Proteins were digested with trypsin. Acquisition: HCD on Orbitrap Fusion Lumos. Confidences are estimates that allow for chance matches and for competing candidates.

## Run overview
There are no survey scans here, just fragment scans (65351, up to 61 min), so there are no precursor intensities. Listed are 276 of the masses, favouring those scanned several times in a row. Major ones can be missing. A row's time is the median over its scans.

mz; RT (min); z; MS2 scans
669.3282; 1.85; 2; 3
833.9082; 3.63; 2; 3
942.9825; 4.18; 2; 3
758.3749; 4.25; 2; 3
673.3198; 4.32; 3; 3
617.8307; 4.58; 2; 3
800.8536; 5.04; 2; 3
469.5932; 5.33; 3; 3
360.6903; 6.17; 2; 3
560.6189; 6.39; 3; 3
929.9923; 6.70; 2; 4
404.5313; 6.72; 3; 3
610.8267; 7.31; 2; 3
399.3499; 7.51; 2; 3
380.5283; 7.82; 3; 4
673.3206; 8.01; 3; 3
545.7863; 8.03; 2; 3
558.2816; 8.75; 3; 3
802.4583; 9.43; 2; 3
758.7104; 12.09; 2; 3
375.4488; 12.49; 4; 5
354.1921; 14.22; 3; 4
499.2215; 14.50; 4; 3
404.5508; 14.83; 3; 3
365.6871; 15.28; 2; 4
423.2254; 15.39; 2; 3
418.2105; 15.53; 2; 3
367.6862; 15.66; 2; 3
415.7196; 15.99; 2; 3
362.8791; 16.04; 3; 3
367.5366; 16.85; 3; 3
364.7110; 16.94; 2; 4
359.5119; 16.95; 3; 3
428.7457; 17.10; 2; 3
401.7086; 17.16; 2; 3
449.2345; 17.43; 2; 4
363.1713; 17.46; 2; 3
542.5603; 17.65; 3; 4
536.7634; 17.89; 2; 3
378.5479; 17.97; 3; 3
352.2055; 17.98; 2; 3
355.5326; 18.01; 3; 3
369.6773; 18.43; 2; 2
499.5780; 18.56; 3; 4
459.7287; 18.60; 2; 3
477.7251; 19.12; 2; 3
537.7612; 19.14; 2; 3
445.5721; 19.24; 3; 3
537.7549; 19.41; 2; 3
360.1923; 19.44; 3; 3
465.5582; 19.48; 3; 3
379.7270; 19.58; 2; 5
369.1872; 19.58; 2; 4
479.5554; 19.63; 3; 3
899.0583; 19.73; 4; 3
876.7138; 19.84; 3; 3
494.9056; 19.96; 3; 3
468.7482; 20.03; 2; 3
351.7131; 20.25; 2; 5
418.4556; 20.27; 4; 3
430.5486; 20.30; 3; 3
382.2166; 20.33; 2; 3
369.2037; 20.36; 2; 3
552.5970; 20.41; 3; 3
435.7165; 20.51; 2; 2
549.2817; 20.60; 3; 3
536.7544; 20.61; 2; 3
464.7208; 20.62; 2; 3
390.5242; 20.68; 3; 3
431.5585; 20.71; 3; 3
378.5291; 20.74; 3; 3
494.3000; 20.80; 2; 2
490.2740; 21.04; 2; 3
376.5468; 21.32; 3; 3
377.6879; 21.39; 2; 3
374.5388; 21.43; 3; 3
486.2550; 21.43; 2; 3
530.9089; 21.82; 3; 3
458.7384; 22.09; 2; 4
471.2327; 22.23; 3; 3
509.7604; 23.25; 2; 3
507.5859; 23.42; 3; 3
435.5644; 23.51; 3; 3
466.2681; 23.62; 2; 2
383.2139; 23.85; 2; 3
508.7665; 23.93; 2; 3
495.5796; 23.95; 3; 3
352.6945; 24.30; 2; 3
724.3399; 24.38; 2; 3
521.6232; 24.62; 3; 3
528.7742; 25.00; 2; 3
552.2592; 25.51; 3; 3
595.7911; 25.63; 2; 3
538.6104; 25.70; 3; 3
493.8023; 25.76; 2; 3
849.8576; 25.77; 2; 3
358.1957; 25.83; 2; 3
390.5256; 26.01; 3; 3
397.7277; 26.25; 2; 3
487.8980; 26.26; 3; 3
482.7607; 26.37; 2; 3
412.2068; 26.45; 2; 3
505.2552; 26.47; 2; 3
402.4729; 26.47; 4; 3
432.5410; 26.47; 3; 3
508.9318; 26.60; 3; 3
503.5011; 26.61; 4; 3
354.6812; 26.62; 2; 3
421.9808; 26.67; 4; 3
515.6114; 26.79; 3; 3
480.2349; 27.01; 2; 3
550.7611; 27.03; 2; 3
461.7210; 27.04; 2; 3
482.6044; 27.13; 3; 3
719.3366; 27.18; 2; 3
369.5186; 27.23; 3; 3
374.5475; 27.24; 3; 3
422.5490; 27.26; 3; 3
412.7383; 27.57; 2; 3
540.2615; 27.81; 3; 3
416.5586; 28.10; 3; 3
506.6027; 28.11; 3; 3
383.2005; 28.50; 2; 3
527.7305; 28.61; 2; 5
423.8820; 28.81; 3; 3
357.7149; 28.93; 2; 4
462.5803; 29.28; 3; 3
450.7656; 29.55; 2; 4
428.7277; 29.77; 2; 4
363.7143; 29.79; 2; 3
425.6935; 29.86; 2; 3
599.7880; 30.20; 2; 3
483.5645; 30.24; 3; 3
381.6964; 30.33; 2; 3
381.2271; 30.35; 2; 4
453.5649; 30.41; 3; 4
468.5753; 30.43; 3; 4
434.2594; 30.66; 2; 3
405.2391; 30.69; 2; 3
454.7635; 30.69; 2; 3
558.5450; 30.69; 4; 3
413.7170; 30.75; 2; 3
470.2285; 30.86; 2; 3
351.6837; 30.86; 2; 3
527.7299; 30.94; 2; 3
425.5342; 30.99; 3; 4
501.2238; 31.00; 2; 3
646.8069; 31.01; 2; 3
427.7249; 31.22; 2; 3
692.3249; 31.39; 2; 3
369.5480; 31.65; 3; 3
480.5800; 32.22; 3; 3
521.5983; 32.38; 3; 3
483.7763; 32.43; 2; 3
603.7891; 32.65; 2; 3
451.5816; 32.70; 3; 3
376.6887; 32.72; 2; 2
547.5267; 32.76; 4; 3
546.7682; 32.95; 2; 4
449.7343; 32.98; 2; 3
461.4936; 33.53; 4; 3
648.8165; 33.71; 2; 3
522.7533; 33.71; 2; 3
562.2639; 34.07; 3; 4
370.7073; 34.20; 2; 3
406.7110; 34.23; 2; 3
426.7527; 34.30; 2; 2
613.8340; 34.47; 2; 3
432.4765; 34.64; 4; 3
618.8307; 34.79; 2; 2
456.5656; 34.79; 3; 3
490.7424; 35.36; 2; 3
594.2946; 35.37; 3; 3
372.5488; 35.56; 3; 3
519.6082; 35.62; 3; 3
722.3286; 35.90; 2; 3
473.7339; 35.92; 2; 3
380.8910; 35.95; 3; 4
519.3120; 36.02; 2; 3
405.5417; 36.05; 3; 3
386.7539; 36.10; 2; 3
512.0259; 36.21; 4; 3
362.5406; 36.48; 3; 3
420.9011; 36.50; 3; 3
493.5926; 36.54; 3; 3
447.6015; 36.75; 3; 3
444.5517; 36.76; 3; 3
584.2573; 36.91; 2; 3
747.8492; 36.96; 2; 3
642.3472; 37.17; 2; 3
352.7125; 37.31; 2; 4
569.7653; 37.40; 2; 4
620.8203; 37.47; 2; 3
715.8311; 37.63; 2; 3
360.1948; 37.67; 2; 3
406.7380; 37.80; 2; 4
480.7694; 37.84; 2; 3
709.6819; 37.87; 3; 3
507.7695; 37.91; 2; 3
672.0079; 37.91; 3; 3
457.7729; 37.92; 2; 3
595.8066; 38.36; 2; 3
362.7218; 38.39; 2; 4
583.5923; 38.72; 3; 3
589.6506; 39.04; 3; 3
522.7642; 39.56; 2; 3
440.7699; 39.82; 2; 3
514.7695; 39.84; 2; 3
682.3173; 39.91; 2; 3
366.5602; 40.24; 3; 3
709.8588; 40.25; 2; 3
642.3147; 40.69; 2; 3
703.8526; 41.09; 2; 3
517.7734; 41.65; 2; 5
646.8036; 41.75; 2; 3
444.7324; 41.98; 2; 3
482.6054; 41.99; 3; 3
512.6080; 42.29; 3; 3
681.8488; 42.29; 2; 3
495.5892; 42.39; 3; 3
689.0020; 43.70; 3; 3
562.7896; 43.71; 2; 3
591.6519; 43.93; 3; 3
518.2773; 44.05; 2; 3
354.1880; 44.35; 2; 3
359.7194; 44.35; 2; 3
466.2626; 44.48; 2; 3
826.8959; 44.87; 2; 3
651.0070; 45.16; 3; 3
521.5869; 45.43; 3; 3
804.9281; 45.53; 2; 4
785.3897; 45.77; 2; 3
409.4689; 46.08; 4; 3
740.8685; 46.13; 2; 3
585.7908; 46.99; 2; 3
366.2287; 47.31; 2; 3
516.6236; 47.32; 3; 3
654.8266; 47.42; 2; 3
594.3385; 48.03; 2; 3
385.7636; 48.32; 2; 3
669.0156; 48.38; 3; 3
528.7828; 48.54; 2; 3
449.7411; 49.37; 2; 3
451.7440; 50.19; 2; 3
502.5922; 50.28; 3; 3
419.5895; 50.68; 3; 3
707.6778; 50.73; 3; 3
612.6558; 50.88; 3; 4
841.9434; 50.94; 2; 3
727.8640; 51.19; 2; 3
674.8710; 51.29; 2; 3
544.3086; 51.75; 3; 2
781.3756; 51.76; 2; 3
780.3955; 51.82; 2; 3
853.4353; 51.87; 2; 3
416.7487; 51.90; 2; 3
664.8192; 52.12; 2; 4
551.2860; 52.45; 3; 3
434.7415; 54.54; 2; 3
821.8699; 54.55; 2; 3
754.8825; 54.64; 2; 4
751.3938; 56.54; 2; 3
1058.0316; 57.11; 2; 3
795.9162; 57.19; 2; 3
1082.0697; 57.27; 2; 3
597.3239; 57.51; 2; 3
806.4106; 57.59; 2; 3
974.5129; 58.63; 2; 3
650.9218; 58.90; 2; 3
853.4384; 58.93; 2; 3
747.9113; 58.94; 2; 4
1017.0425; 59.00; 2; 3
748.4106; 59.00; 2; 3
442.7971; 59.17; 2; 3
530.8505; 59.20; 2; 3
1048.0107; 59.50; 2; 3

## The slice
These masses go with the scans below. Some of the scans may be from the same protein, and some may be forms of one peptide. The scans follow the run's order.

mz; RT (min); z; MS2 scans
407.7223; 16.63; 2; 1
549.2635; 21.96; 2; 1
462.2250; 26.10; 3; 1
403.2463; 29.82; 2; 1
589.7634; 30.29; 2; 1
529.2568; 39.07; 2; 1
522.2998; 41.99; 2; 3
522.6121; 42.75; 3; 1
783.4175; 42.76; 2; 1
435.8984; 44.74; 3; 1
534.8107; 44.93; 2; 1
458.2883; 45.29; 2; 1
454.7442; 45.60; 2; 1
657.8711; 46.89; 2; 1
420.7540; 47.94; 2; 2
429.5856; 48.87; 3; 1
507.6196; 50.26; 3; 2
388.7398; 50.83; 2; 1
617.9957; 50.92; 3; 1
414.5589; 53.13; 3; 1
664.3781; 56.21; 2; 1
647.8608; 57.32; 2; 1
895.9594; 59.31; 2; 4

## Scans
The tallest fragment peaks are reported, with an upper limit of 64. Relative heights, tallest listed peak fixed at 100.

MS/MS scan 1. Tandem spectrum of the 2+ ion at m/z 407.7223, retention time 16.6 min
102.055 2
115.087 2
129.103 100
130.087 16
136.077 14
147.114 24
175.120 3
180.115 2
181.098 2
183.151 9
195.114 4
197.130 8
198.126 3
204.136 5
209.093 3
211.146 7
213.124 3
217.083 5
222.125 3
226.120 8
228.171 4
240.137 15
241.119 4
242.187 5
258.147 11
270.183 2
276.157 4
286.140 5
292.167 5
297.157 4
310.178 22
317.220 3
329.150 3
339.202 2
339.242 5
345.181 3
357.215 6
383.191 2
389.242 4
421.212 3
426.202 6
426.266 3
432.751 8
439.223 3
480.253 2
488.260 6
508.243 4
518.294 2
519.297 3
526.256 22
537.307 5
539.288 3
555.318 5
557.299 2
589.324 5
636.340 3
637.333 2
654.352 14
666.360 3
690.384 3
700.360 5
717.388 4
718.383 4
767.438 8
Sequence: PQAEIEK - 0.99
Assignments:
mz,ion
129.10,y1-H2O
147.11,y1
130.09,y1-NH3
258.15,y2-H2O
226.12,b2
426.20,b4
589.32,y5
700.36,y6-NH3
297.16,b3
276.16,y2
389.24,y3
717.39,y6
209.09,b2-NH3
329.15,internal-QAE
198.13,a2
539.29,b5
102.06,Imm-E

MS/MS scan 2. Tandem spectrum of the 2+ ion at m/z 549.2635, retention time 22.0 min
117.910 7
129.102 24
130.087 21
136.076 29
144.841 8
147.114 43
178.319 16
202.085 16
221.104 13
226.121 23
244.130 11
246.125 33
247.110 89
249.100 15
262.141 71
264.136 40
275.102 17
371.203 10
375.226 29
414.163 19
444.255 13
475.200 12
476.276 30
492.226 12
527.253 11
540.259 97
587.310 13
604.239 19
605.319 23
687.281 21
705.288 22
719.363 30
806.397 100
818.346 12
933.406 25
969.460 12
Sequence: QYSNETIDK - 0.99
Assignments:
mz,ion
806.40,y7
540.26,precursor-H2O++
262.14,y2
147.11,y1
264.14,a2
476.28,y4
719.36,y6
136.08,Imm-Y
375.23,y3
933.41,b8-H2O
129.10,y1-H2O
605.32,y5
705.29,b6-H2O
130.09,y1-NH3
604.24,b5-H2O
275.10,b2-NH3
202.09,internal-SN
587.31,y5-H2O
969.46,y8
475.20,b4-H2O
244.13,y2-H2O

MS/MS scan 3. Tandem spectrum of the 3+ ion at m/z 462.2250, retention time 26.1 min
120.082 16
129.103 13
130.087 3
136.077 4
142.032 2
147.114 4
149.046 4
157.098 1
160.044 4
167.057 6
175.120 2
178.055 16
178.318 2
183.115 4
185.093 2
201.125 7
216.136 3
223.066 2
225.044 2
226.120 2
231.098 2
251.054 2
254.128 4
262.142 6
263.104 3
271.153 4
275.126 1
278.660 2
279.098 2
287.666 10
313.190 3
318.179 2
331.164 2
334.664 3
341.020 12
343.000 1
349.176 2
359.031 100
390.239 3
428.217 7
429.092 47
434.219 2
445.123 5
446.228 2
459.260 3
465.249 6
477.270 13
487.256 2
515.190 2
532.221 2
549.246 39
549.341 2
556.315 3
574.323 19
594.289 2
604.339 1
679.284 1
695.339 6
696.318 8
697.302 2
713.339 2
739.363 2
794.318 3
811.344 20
Sequence: NRYDFDPSKDK - 0.99
Assignments:
mz,ion
549.25,b4
811.34,b6
574.32,y5
120.08,Imm-F
477.27,y4
129.10,y1-H2O
287.67,y5++
696.32,b5
428.22,internal-DPSK
262.14,y2
147.11,y1
254.13,b2-NH3
271.15,b2
136.08,Imm-Y
390.24,y3
313.19,internal-PSK
130.09,y1-NH3
459.26,y4-H2O
556.32,y5-H2O
794.32,b6-NH3
532.22,b4-NH3
434.22,b3
331.16,internal-SKD
278.66,y5-H2O++
679.28,b5-NH3
275.13,b4++

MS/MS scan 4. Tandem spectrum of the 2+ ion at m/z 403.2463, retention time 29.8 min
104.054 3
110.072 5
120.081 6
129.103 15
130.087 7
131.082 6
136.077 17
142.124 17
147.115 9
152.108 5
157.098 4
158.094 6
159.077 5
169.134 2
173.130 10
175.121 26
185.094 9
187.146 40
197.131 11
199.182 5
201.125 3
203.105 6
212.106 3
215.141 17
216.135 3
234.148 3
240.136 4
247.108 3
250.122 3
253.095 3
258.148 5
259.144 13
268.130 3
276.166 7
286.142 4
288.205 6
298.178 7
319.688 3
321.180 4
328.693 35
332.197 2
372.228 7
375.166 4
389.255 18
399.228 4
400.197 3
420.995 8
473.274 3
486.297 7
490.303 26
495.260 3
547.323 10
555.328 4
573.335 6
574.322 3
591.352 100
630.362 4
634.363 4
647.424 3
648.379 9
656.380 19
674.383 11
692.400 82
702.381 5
Sequence: ITTTLTR - 0.99
Assignments:
mz,ion
591.35,y5
692.40,y6
187.15,a2
175.12,y1
490.30,y4
389.26,y3
215.14,b2
259.14,y2-NH3
197.13,b2-H2O
185.09,internal-TT-H2O
298.18,b3-H2O
372.23,y3-NH3
203.11,internal-TT
158.09,y1-NH3
399.23,b4-H2O
473.27,y4-NH3
574.32,y5-NH3

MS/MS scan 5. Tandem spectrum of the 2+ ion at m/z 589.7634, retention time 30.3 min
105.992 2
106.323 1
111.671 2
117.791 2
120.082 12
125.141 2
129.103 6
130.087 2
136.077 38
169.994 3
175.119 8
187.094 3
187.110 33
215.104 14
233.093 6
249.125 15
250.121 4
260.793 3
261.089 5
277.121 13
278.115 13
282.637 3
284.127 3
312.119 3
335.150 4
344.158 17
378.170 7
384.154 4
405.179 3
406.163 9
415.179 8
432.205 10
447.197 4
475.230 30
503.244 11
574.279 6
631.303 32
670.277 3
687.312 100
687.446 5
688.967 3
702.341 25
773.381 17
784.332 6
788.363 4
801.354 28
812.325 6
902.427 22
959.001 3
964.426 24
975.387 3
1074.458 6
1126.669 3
Sequence: DVYNPDGQDR - 0.99
Assignments:
mz,ion
687.31,y6
136.08,Imm-Y
187.11,a2
475.23,y4
801.35,y7
964.43,y8
344.16,y6++
215.10,b2
278.12,internal-YN
175.12,y1
378.17,b3
784.33,y7-NH3
335.15,y6-H2O++
250.12,internal-YN-CO
384.15,internal-NPDG
670.28,y6-NH3

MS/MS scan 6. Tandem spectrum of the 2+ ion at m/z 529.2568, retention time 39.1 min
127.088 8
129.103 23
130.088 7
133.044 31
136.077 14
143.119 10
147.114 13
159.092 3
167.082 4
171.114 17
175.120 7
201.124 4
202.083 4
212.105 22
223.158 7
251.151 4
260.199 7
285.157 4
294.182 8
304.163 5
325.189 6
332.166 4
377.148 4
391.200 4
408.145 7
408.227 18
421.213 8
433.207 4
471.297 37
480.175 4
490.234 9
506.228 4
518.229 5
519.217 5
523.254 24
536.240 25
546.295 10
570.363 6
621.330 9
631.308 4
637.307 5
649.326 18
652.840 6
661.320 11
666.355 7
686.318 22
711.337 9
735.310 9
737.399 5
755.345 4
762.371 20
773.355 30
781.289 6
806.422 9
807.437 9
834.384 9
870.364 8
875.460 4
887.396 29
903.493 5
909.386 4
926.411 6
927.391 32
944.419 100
Sequence: IGNSYDNFK - 0.99
Assignments:
mz,ion
944.42,y8
927.39,y8-NH3
773.36,y6
887.40,y7
523.25,y4
129.10,y1-H2O
686.32,y5
408.23,y3
171.11,b2
136.08,Imm-Y
147.11,y1
143.12,a2
870.36,y7-NH3
294.18,y2
130.09,y1-NH3
926.41,y8-H2O
518.23,b5-NH3
506.23,y4-NH3
377.15,internal-DNF
285.16,b3
755.35,y6-H2O
480.18,internal-NSYD
391.20,y3-NH3
202.08,internal-NS

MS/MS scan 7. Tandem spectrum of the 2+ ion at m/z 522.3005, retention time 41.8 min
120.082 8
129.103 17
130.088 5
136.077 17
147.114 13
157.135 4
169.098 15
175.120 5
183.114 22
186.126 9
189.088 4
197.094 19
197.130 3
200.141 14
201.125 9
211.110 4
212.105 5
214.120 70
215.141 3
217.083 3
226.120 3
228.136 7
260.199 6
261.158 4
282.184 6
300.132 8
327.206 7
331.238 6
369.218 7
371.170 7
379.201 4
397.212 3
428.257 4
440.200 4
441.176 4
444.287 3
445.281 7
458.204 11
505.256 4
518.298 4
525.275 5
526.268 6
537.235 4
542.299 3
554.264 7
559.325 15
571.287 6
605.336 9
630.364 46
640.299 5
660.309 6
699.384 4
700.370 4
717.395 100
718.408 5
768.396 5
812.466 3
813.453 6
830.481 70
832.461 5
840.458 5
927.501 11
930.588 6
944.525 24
Sequence: VNLSANNALK - 0.99
Assignments:
mz,ion
717.40,y7
214.12,b2
830.48,y8
630.36,y6
944.53,y9
183.11,internal-LS-H2O
197.09,b2-NH3
129.10,y1-H2O
559.33,y5
200.14,internal-NL-CO
147.11,y1
927.50,y9-NH3
186.13,a2
201.13,internal-LS
300.13,internal-ANN
371.17,internal-ANNA
228.14,internal-NL
445.28,y4
327.21,b3
260.20,y2
813.45,y8-NH3
331.24,y3
130.09,y1-NH3
700.37,y7-NH3
699.38,y7-H2O
428.26,y4-NH3
542.30,y5-NH3
397.21,b4-NH3
812.47,y8-H2O

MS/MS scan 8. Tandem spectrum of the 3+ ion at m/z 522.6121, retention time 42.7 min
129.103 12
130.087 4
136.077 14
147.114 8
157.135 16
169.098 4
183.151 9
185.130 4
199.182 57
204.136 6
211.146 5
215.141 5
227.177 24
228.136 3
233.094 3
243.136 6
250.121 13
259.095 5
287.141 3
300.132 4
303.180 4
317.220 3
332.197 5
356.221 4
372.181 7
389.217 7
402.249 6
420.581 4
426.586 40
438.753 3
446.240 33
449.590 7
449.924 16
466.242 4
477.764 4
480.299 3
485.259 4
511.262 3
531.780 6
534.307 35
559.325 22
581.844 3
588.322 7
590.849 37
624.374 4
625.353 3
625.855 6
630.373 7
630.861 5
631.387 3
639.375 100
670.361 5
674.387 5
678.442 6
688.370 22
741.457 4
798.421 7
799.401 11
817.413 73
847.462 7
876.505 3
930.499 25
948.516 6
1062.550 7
Sequence: NYLLNTSEEQVKK - 0.90
Assignments:
mz,ion
930.50,y8-H2O
136.08,Imm-Y
250.12,a2
129.10,y1-H2O
147.11,y1
588.32,y10++
1062.55,y9
847.46,y7
531.78,y9++
948.52,y8
130.09,y1-NH3
466.24,y8-NH3++
631.39,y5

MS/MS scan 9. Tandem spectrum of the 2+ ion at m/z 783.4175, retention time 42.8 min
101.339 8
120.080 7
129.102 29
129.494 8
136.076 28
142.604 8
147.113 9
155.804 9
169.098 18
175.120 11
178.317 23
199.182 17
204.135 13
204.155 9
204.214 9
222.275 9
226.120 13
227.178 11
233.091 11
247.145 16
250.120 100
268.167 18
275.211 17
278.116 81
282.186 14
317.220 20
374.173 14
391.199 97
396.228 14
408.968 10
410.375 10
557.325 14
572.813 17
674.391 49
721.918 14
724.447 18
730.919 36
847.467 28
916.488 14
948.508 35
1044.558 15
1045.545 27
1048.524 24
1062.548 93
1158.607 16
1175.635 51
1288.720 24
The same neutral mass as scan 8, in a different charge state and at about the same time. The peaks in common include scan 8's y1, y7, y8 and y9.
Sequence: NYLLNTSEEQVKK - 0.99
Assignments:
mz,ion
250.12,a2
391.20,b3
1062.55,y9
278.12,b2
1175.64,y10
948.51,y8
129.10,y1-H2O
847.47,y7
136.08,Imm-Y
1288.72,y11
275.21,y2
199.18,internal-LL-CO
1158.61,y10-NH3
374.17,b3-NH3
227.18,internal-LL
147.11,y1

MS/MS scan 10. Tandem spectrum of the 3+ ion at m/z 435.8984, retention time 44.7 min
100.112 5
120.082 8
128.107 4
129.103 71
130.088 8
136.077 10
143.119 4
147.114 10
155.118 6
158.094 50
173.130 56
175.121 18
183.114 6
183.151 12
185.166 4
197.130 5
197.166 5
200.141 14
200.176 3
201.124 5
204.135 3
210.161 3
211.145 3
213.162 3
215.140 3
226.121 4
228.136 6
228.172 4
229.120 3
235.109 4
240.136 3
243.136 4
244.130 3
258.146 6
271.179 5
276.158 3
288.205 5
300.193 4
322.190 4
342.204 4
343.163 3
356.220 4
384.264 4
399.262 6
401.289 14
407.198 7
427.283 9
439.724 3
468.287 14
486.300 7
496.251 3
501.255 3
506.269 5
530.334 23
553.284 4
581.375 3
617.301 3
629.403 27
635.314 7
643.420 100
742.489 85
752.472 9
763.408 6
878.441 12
Sequence: SINLDKEVMEK - 0.99
Assignments:
mz,ion
129.10,y1-H2O
173.13,a2
878.44,y7
147.11,y1
130.09,y1-NH3
635.31,y5
407.20,y3
258.15,y2-H2O
183.11,b2-H2O
763.41,y6
201.12,b2
506.27,y4
553.28,y9++
617.30,y5-H2O
276.16,y2
439.72,y7++
Likely also present: KLVELLR [z=2] - y1 175.12, y2 288.21, y3 401.29, y4 530.33, y5 629.40, y6 742.49

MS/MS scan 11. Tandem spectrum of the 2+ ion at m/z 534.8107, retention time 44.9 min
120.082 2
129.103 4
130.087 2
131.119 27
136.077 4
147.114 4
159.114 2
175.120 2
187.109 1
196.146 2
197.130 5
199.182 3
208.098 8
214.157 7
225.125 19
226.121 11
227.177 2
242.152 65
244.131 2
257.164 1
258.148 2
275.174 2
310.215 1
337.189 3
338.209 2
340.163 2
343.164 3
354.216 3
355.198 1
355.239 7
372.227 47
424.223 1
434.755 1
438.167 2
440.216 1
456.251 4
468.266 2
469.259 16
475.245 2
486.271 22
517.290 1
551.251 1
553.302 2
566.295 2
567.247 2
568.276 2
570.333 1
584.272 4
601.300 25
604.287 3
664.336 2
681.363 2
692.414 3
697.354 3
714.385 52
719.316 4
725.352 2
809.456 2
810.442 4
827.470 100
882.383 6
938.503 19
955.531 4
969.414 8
Sequence: LQIIDNPQK - 0.99
Assignments:
mz,ion
827.47,y7
242.15,b2
714.39,y6
372.23,y3
601.30,y5
486.27,y4
225.13,b2-NH3
938.50,y8-NH3
469.26,y8-H2O++
226.12,internal-PQ
355.24,b3
214.16,a2
955.53,y8
584.27,y5-NH3
810.44,y7-NH3
147.11,y1
456.25,internal-IIDN
129.10,y1-H2O
354.22,y3-H2O
343.16,internal-IDN
199.18,internal-II-CO
697.35,y6-NH3
258.15,y2-NH3
275.17,y2
227.18,internal-II
340.16,internal-NPQ
809.46,y7-H2O
130.09,y1-NH3
338.21,b3-NH3
257.16,y2-H2O
440.22,internal-IDNP
355.20,y3-NH3
Likely also present: VSYDEWNR [z=2] - y1 175.12, b2 187.11, y3 475.25, y4 604.29, y5 719.32, y6 882.38, y7 969.41

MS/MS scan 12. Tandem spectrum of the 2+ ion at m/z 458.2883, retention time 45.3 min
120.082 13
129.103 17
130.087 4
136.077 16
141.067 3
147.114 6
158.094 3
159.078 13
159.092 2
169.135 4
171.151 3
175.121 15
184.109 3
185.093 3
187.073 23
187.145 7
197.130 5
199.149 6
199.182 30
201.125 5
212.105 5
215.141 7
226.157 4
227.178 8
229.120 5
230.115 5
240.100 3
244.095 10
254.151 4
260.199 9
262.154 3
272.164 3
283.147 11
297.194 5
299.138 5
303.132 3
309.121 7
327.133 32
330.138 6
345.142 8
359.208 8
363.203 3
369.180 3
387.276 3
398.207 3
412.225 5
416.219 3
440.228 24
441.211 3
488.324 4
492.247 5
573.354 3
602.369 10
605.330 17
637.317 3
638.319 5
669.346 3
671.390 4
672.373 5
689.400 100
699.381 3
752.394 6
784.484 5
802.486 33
Sequence: ILSNTLVR - 0.99
Assignments:
mz,ion
689.40,y6
802.49,y7
199.18,a2
175.12,y1
602.37,y5
227.18,b2
672.37,y6-NH3
488.32,y4
671.39,y6-H2O
303.13,internal-SNT
416.22,internal-LSNT
387.28,y3
158.09,y1-NH3

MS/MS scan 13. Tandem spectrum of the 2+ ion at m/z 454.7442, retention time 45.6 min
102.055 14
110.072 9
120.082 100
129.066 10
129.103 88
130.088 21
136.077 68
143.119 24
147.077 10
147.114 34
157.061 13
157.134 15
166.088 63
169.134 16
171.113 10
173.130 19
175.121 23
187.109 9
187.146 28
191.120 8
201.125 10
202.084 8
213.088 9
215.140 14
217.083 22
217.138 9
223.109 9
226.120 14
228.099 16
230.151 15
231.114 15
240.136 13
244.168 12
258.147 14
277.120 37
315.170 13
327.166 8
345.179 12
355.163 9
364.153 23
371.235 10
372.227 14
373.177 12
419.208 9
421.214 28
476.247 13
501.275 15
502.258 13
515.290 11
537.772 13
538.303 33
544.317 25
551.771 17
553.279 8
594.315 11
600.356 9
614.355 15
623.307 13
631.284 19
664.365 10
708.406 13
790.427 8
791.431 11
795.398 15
Sequence: LKESGVEF - 0.65
Assignments:
mz,ion
120.08,Imm-F
166.09,y1
277.12,y2-H2O
614.36,b6
795.40,y7
102.06,Imm-E
258.15,b5++
373.18,internal-ESGV
345.18,internal-KES
515.29,b5
371.24,b3

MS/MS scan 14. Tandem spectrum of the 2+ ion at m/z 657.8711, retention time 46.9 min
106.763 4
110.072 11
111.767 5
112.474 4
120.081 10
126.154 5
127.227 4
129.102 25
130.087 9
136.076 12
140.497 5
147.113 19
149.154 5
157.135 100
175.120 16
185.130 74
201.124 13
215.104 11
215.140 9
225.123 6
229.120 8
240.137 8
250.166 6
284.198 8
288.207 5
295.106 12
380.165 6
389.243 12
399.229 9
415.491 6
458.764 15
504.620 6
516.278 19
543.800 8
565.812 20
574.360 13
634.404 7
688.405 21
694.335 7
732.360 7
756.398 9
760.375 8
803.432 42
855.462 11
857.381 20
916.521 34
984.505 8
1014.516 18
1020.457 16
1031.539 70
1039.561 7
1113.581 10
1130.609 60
Sequence: AIVDLDNGKIEK - 0.99
Assignments:
mz,ion
157.14,a2
185.13,b2
1031.54,y9
1130.61,y10
803.43,y7
916.52,y8
129.10,y1-H2O
688.41,y6
565.81,y10++
147.11,y1
516.28,y9++
1014.52,y9-NH3
458.76,y8++
201.12,internal-DL-CO
574.36,y5
389.24,y3
215.10,internal-VD
1113.58,y10-NH3
399.23,b4
130.09,y1-NH3
229.12,internal-DL
284.20,b3

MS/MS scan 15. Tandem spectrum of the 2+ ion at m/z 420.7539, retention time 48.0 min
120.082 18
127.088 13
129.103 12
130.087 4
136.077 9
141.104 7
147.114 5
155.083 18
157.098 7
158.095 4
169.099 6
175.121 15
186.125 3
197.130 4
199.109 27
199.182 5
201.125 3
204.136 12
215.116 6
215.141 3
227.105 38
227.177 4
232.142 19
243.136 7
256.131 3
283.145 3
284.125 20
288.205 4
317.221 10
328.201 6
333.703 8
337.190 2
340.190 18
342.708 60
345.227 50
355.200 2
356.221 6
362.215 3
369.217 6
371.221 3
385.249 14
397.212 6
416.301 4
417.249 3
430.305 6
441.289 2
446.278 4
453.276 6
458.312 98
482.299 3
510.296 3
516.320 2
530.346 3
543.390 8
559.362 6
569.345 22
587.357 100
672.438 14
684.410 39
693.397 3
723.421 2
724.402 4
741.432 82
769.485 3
Sequence: VGPEILGR - 0.99
Assignments:
mz,ion
587.36,y5
458.31,y4
741.43,y7
342.71,y6++
345.23,y3
684.41,y6
227.11,internal-PE
199.11,internal-PE-CO
569.35,y5-H2O
284.13,internal-GPE
232.14,y2
340.19,internal-PEI
155.08,internal-GP
175.12,y1
127.09,internal-GP-CO
129.10,a2
333.70,y6-H2O++
157.10,b2
243.14,internal-EI
397.21,internal-GPEI
215.12,y2-NH3
328.20,y3-NH3
453.28,internal-PEIL
356.22,internal-EIL
199.18,internal-IL-CO
227.18,internal-IL
158.10,y1-NH3
724.40,y7-NH3
215.14,internal-EI-CO
510.30,internal-PEILG
371.22,y7++
362.22,y7-H2O++
441.29,y4-NH3
723.42,y7-H2O

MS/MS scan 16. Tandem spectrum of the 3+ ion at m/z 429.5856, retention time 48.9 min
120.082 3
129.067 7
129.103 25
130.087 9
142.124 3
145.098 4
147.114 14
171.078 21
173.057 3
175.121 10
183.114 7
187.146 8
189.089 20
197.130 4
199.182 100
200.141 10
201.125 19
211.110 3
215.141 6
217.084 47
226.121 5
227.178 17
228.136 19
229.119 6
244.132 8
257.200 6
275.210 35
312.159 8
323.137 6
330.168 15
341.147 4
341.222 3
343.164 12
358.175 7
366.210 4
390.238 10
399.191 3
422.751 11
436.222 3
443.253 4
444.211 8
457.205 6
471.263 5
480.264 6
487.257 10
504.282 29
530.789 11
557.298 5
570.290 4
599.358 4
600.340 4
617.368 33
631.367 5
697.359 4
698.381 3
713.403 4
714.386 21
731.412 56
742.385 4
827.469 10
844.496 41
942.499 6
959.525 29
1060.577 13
Sequence: LITDLNLNDKK - 0.99
Assignments:
mz,ion
199.18,a2
731.41,y6
217.08,internal-TD
844.50,y7
275.21,y2
617.37,y5
959.53,y8
504.28,y4
129.10,y1-H2O
714.39,y6-NH3
189.09,internal-TD-CO
201.13,internal-DL-CO
228.14,internal-LN
227.18,b2
330.17,internal-ITD
147.11,y1
1060.58,y9
343.16,internal-DLN
422.75,y7++
530.79,y9++
827.47,y7-NH3
390.24,y3
487.26,y4-NH3
200.14,internal-LN-CO
130.09,y1-NH3
187.15,internal-IT-CO
444.21,internal-TDLN
312.16,internal-ITD-H2O
244.13,y4-NH3++
358.18,internal-NDK
942.50,y8-NH3
257.20,y2-H2O
215.14,internal-IT
229.12,internal-DL
457.21,internal-NLND
480.26,y8++
471.26,y8-H2O++
443.25,b4
713.40,y6-H2O
600.34,y5-NH3
599.36,y5-H2O
366.21,y6++
197.13,internal-IT-H2O
341.22,internal-LNL

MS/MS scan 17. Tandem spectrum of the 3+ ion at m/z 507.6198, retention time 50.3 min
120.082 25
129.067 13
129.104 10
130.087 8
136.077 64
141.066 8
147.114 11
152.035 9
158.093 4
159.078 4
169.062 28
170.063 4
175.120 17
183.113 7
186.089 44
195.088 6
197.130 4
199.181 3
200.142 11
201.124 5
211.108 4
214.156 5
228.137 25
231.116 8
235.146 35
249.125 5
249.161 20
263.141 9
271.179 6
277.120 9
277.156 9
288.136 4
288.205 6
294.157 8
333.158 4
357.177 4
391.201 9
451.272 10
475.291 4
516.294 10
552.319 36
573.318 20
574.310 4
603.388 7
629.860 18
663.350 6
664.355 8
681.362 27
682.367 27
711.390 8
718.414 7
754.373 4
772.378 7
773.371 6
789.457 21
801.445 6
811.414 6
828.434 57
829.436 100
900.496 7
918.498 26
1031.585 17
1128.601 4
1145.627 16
Sequence: VYINLEADKNTIK - 0.99
Assignments:
mz,ion
136.08,Imm-Y
235.15,a2
918.50,y8
789.46,y7
573.32,y10++
629.86,y11++
1031.59,y9
1145.63,y10
147.11,y1
516.29,y9++
129.10,y1-H2O
263.14,b2
391.20,internal-YIN
711.39,y12++
130.09,y1-NH3
718.41,y6
603.39,y5
900.50,y8-H2O
475.29,y4
1128.60,y10-NH3

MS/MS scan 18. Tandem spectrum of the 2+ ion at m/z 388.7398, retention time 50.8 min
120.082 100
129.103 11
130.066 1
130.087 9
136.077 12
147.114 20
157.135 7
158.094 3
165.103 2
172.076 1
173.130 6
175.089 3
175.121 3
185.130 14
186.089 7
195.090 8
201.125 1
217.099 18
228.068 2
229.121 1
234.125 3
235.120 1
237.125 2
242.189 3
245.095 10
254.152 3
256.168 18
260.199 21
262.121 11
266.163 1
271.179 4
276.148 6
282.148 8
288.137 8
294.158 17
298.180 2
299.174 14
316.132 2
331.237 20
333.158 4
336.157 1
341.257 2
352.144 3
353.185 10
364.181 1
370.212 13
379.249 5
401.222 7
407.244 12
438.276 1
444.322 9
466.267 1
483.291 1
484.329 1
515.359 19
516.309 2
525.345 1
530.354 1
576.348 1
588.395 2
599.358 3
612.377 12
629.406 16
Sequence: FNALALK - 0.99
Assignments:
mz,ion
120.08,Imm-F
260.20,y2
331.24,y3
147.11,y1
515.36,y5
256.17,internal-ALA
629.41,y6
299.17,internal-NAL
185.13,internal-AL
370.21,internal-NALA
612.38,y6-NH3
262.12,b2
129.10,y1-H2O
245.10,b2-NH3
444.32,y4
130.09,y1-NH3
157.14,internal-AL-CO
186.09,internal-NA
333.16,b3
234.13,a2
242.19,y2-H2O
158.09,internal-NA-CO
316.13,b3-NH3

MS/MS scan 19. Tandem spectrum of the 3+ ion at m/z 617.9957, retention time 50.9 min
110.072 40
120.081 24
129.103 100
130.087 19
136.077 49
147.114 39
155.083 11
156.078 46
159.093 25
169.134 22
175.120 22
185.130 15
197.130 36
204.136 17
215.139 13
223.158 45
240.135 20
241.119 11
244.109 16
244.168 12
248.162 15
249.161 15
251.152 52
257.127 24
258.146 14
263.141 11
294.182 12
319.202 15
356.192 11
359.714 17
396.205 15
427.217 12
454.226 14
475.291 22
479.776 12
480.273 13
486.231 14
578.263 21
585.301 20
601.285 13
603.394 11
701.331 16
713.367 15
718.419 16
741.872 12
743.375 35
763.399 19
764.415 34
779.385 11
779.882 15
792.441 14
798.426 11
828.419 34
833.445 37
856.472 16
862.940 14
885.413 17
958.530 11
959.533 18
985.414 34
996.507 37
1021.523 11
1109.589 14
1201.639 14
Sequence: KELGWELYDDKGVATK - 0.99
Assignments:
mz,ion
129.10,y1-H2O
136.08,Imm-Y
147.11,y1
996.51,y9
833.45,y8
743.38,b6
159.09,Imm-W
475.29,y5
240.14,b2-H2O
130.09,y1-NH3
359.71,y7++
856.47,b7
718.42,y7
248.16,y2
319.20,y3
258.15,b2
1109.59,y10
241.12,b2-NH3
603.39,y6

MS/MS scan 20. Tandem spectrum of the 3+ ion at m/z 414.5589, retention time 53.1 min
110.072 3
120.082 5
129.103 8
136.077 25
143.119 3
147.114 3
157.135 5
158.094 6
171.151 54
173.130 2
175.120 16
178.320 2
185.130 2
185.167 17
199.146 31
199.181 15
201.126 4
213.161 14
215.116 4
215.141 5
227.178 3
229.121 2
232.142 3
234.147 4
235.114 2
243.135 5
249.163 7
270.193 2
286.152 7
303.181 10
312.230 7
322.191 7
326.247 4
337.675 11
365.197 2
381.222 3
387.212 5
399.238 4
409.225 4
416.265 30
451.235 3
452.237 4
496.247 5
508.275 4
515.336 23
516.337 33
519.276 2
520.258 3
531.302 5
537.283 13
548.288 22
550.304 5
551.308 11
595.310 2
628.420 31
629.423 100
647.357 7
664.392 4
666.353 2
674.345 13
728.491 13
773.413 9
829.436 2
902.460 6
Sequence: LRYDVVDFSK - 0.90
Assignments:
mz,ion
136.08,Imm-Y
548.29,b4
129.10,y1-H2O
647.36,b5
120.08,Imm-F
496.25,y4
234.15,y2
147.11,y1
595.31,y5
270.19,b2
Likely also present: VVLVLAGR [z=2] - y1 175.12, b2 199.15, y2 232.14, y3 303.18, b3 312.23, y4 416.27, y5 515.34, y6 628.42

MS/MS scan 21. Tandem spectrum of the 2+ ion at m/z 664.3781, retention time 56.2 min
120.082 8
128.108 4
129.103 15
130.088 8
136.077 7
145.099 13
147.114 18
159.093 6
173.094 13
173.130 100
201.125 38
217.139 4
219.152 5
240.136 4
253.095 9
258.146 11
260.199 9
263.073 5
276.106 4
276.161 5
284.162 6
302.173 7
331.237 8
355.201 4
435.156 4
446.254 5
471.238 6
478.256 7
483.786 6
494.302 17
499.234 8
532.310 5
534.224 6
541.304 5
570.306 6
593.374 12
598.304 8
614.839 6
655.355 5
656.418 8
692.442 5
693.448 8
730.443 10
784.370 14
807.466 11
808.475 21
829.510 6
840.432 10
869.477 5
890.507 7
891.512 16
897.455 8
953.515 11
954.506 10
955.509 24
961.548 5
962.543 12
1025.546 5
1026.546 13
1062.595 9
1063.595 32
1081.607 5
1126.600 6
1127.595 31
Sequence: VFDHVIELVEK - 0.90
Assignments:
mz,ion
1063.60,y9-H2O
147.11,y1
129.10,y1-H2O
258.15,y2-H2O
953.52,b8
840.43,b7
730.44,y6
130.09,y1-NH3
598.30,b5
499.23,b4
120.08,Imm-F
471.24,a4
829.51,y7
570.31,a5
614.84,y10++
483.79,y8++
276.16,y2
1081.61,y9
219.15,a2
541.30,y9++
Likely also present: TVTAM(ox)DVVYALK [z=2] - b2 201.13, y2 260.20, b3 302.17, y3 331.24, y4 494.30, y5 593.37, y6 692.44, y7 807.47, y8 954.51, y9 1025.55

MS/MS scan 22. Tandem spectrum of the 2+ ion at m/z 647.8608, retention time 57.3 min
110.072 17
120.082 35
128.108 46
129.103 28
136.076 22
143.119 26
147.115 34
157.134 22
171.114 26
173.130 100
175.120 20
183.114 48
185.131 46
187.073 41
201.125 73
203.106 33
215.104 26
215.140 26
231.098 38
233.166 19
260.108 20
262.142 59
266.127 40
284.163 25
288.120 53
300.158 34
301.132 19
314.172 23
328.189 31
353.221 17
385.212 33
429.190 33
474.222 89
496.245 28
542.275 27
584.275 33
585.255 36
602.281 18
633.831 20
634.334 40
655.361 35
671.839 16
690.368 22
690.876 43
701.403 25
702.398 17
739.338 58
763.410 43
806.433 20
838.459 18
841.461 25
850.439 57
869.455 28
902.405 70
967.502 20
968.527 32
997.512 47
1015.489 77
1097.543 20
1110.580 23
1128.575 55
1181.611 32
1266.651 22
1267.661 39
Sequence: LALFSPYDIQK - 0.99
Assignments:
mz,ion
850.44,y7
997.51,y8
185.13,b2
763.41,y6
120.08,Imm-F
147.12,y1
129.10,y1-H2O
136.08,Imm-Y
157.13,a2

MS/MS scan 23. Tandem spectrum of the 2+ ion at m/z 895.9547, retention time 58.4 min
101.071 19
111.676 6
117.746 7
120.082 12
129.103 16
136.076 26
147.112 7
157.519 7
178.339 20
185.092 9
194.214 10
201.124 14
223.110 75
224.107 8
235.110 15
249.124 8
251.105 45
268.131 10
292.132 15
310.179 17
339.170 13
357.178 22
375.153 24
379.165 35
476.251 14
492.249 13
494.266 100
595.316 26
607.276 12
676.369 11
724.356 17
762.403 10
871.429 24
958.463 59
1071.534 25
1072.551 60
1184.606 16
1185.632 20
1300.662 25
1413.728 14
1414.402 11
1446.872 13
Sequence: SYQLDILSFETPSYK - 0.99
Assignments:
mz,ion
494.27,y4
223.11,a2
958.46,y8
251.11,b2
379.17,b3
136.08,Imm-Y
595.32,y5
1071.53,y9
871.43,y7
357.18,internal-QLD
101.07,Imm-Q
310.18,y2
724.36,y6
129.10,y1-H2O
292.13,internal-YQ
235.11,internal-SF
476.25,y4-H2O
201.12,internal-LS
492.25,b4
607.28,b5
120.08,Imm-F
762.40,y13-NH3++
185.09,internal-PS
147.11,y1

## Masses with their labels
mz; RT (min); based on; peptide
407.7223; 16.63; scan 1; PQAEIEK
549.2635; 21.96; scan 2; QYSNETIDK
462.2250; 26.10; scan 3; NRYDFDPSKDK
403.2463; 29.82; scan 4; ITTTLTR
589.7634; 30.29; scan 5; DVYNPDGQDR
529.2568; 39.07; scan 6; IGNSYDNFK
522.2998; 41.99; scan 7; VNLSANNALK
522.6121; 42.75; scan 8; NYLLNTSEEQVKK
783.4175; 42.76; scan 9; NYLLNTSEEQVKK
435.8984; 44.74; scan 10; SINLDKEVMEK
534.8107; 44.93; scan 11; LQIIDNPQK
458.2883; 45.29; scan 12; ILSNTLVR
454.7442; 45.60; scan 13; LKESGVEF (uncertain)
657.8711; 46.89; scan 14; AIVDLDNGKIEK
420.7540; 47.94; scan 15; VGPEILGR
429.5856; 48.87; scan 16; LITDLNLNDKK
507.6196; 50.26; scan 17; VYINLEADKNTIK
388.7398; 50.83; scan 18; FNALALK
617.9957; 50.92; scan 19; KELGWELYDDKGVATK
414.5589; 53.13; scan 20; LRYDVVDFSK
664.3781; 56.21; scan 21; VFDHVIELVEK
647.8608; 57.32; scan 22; LALFSPYDIQK
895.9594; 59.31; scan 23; SYQLDILSFETPSYK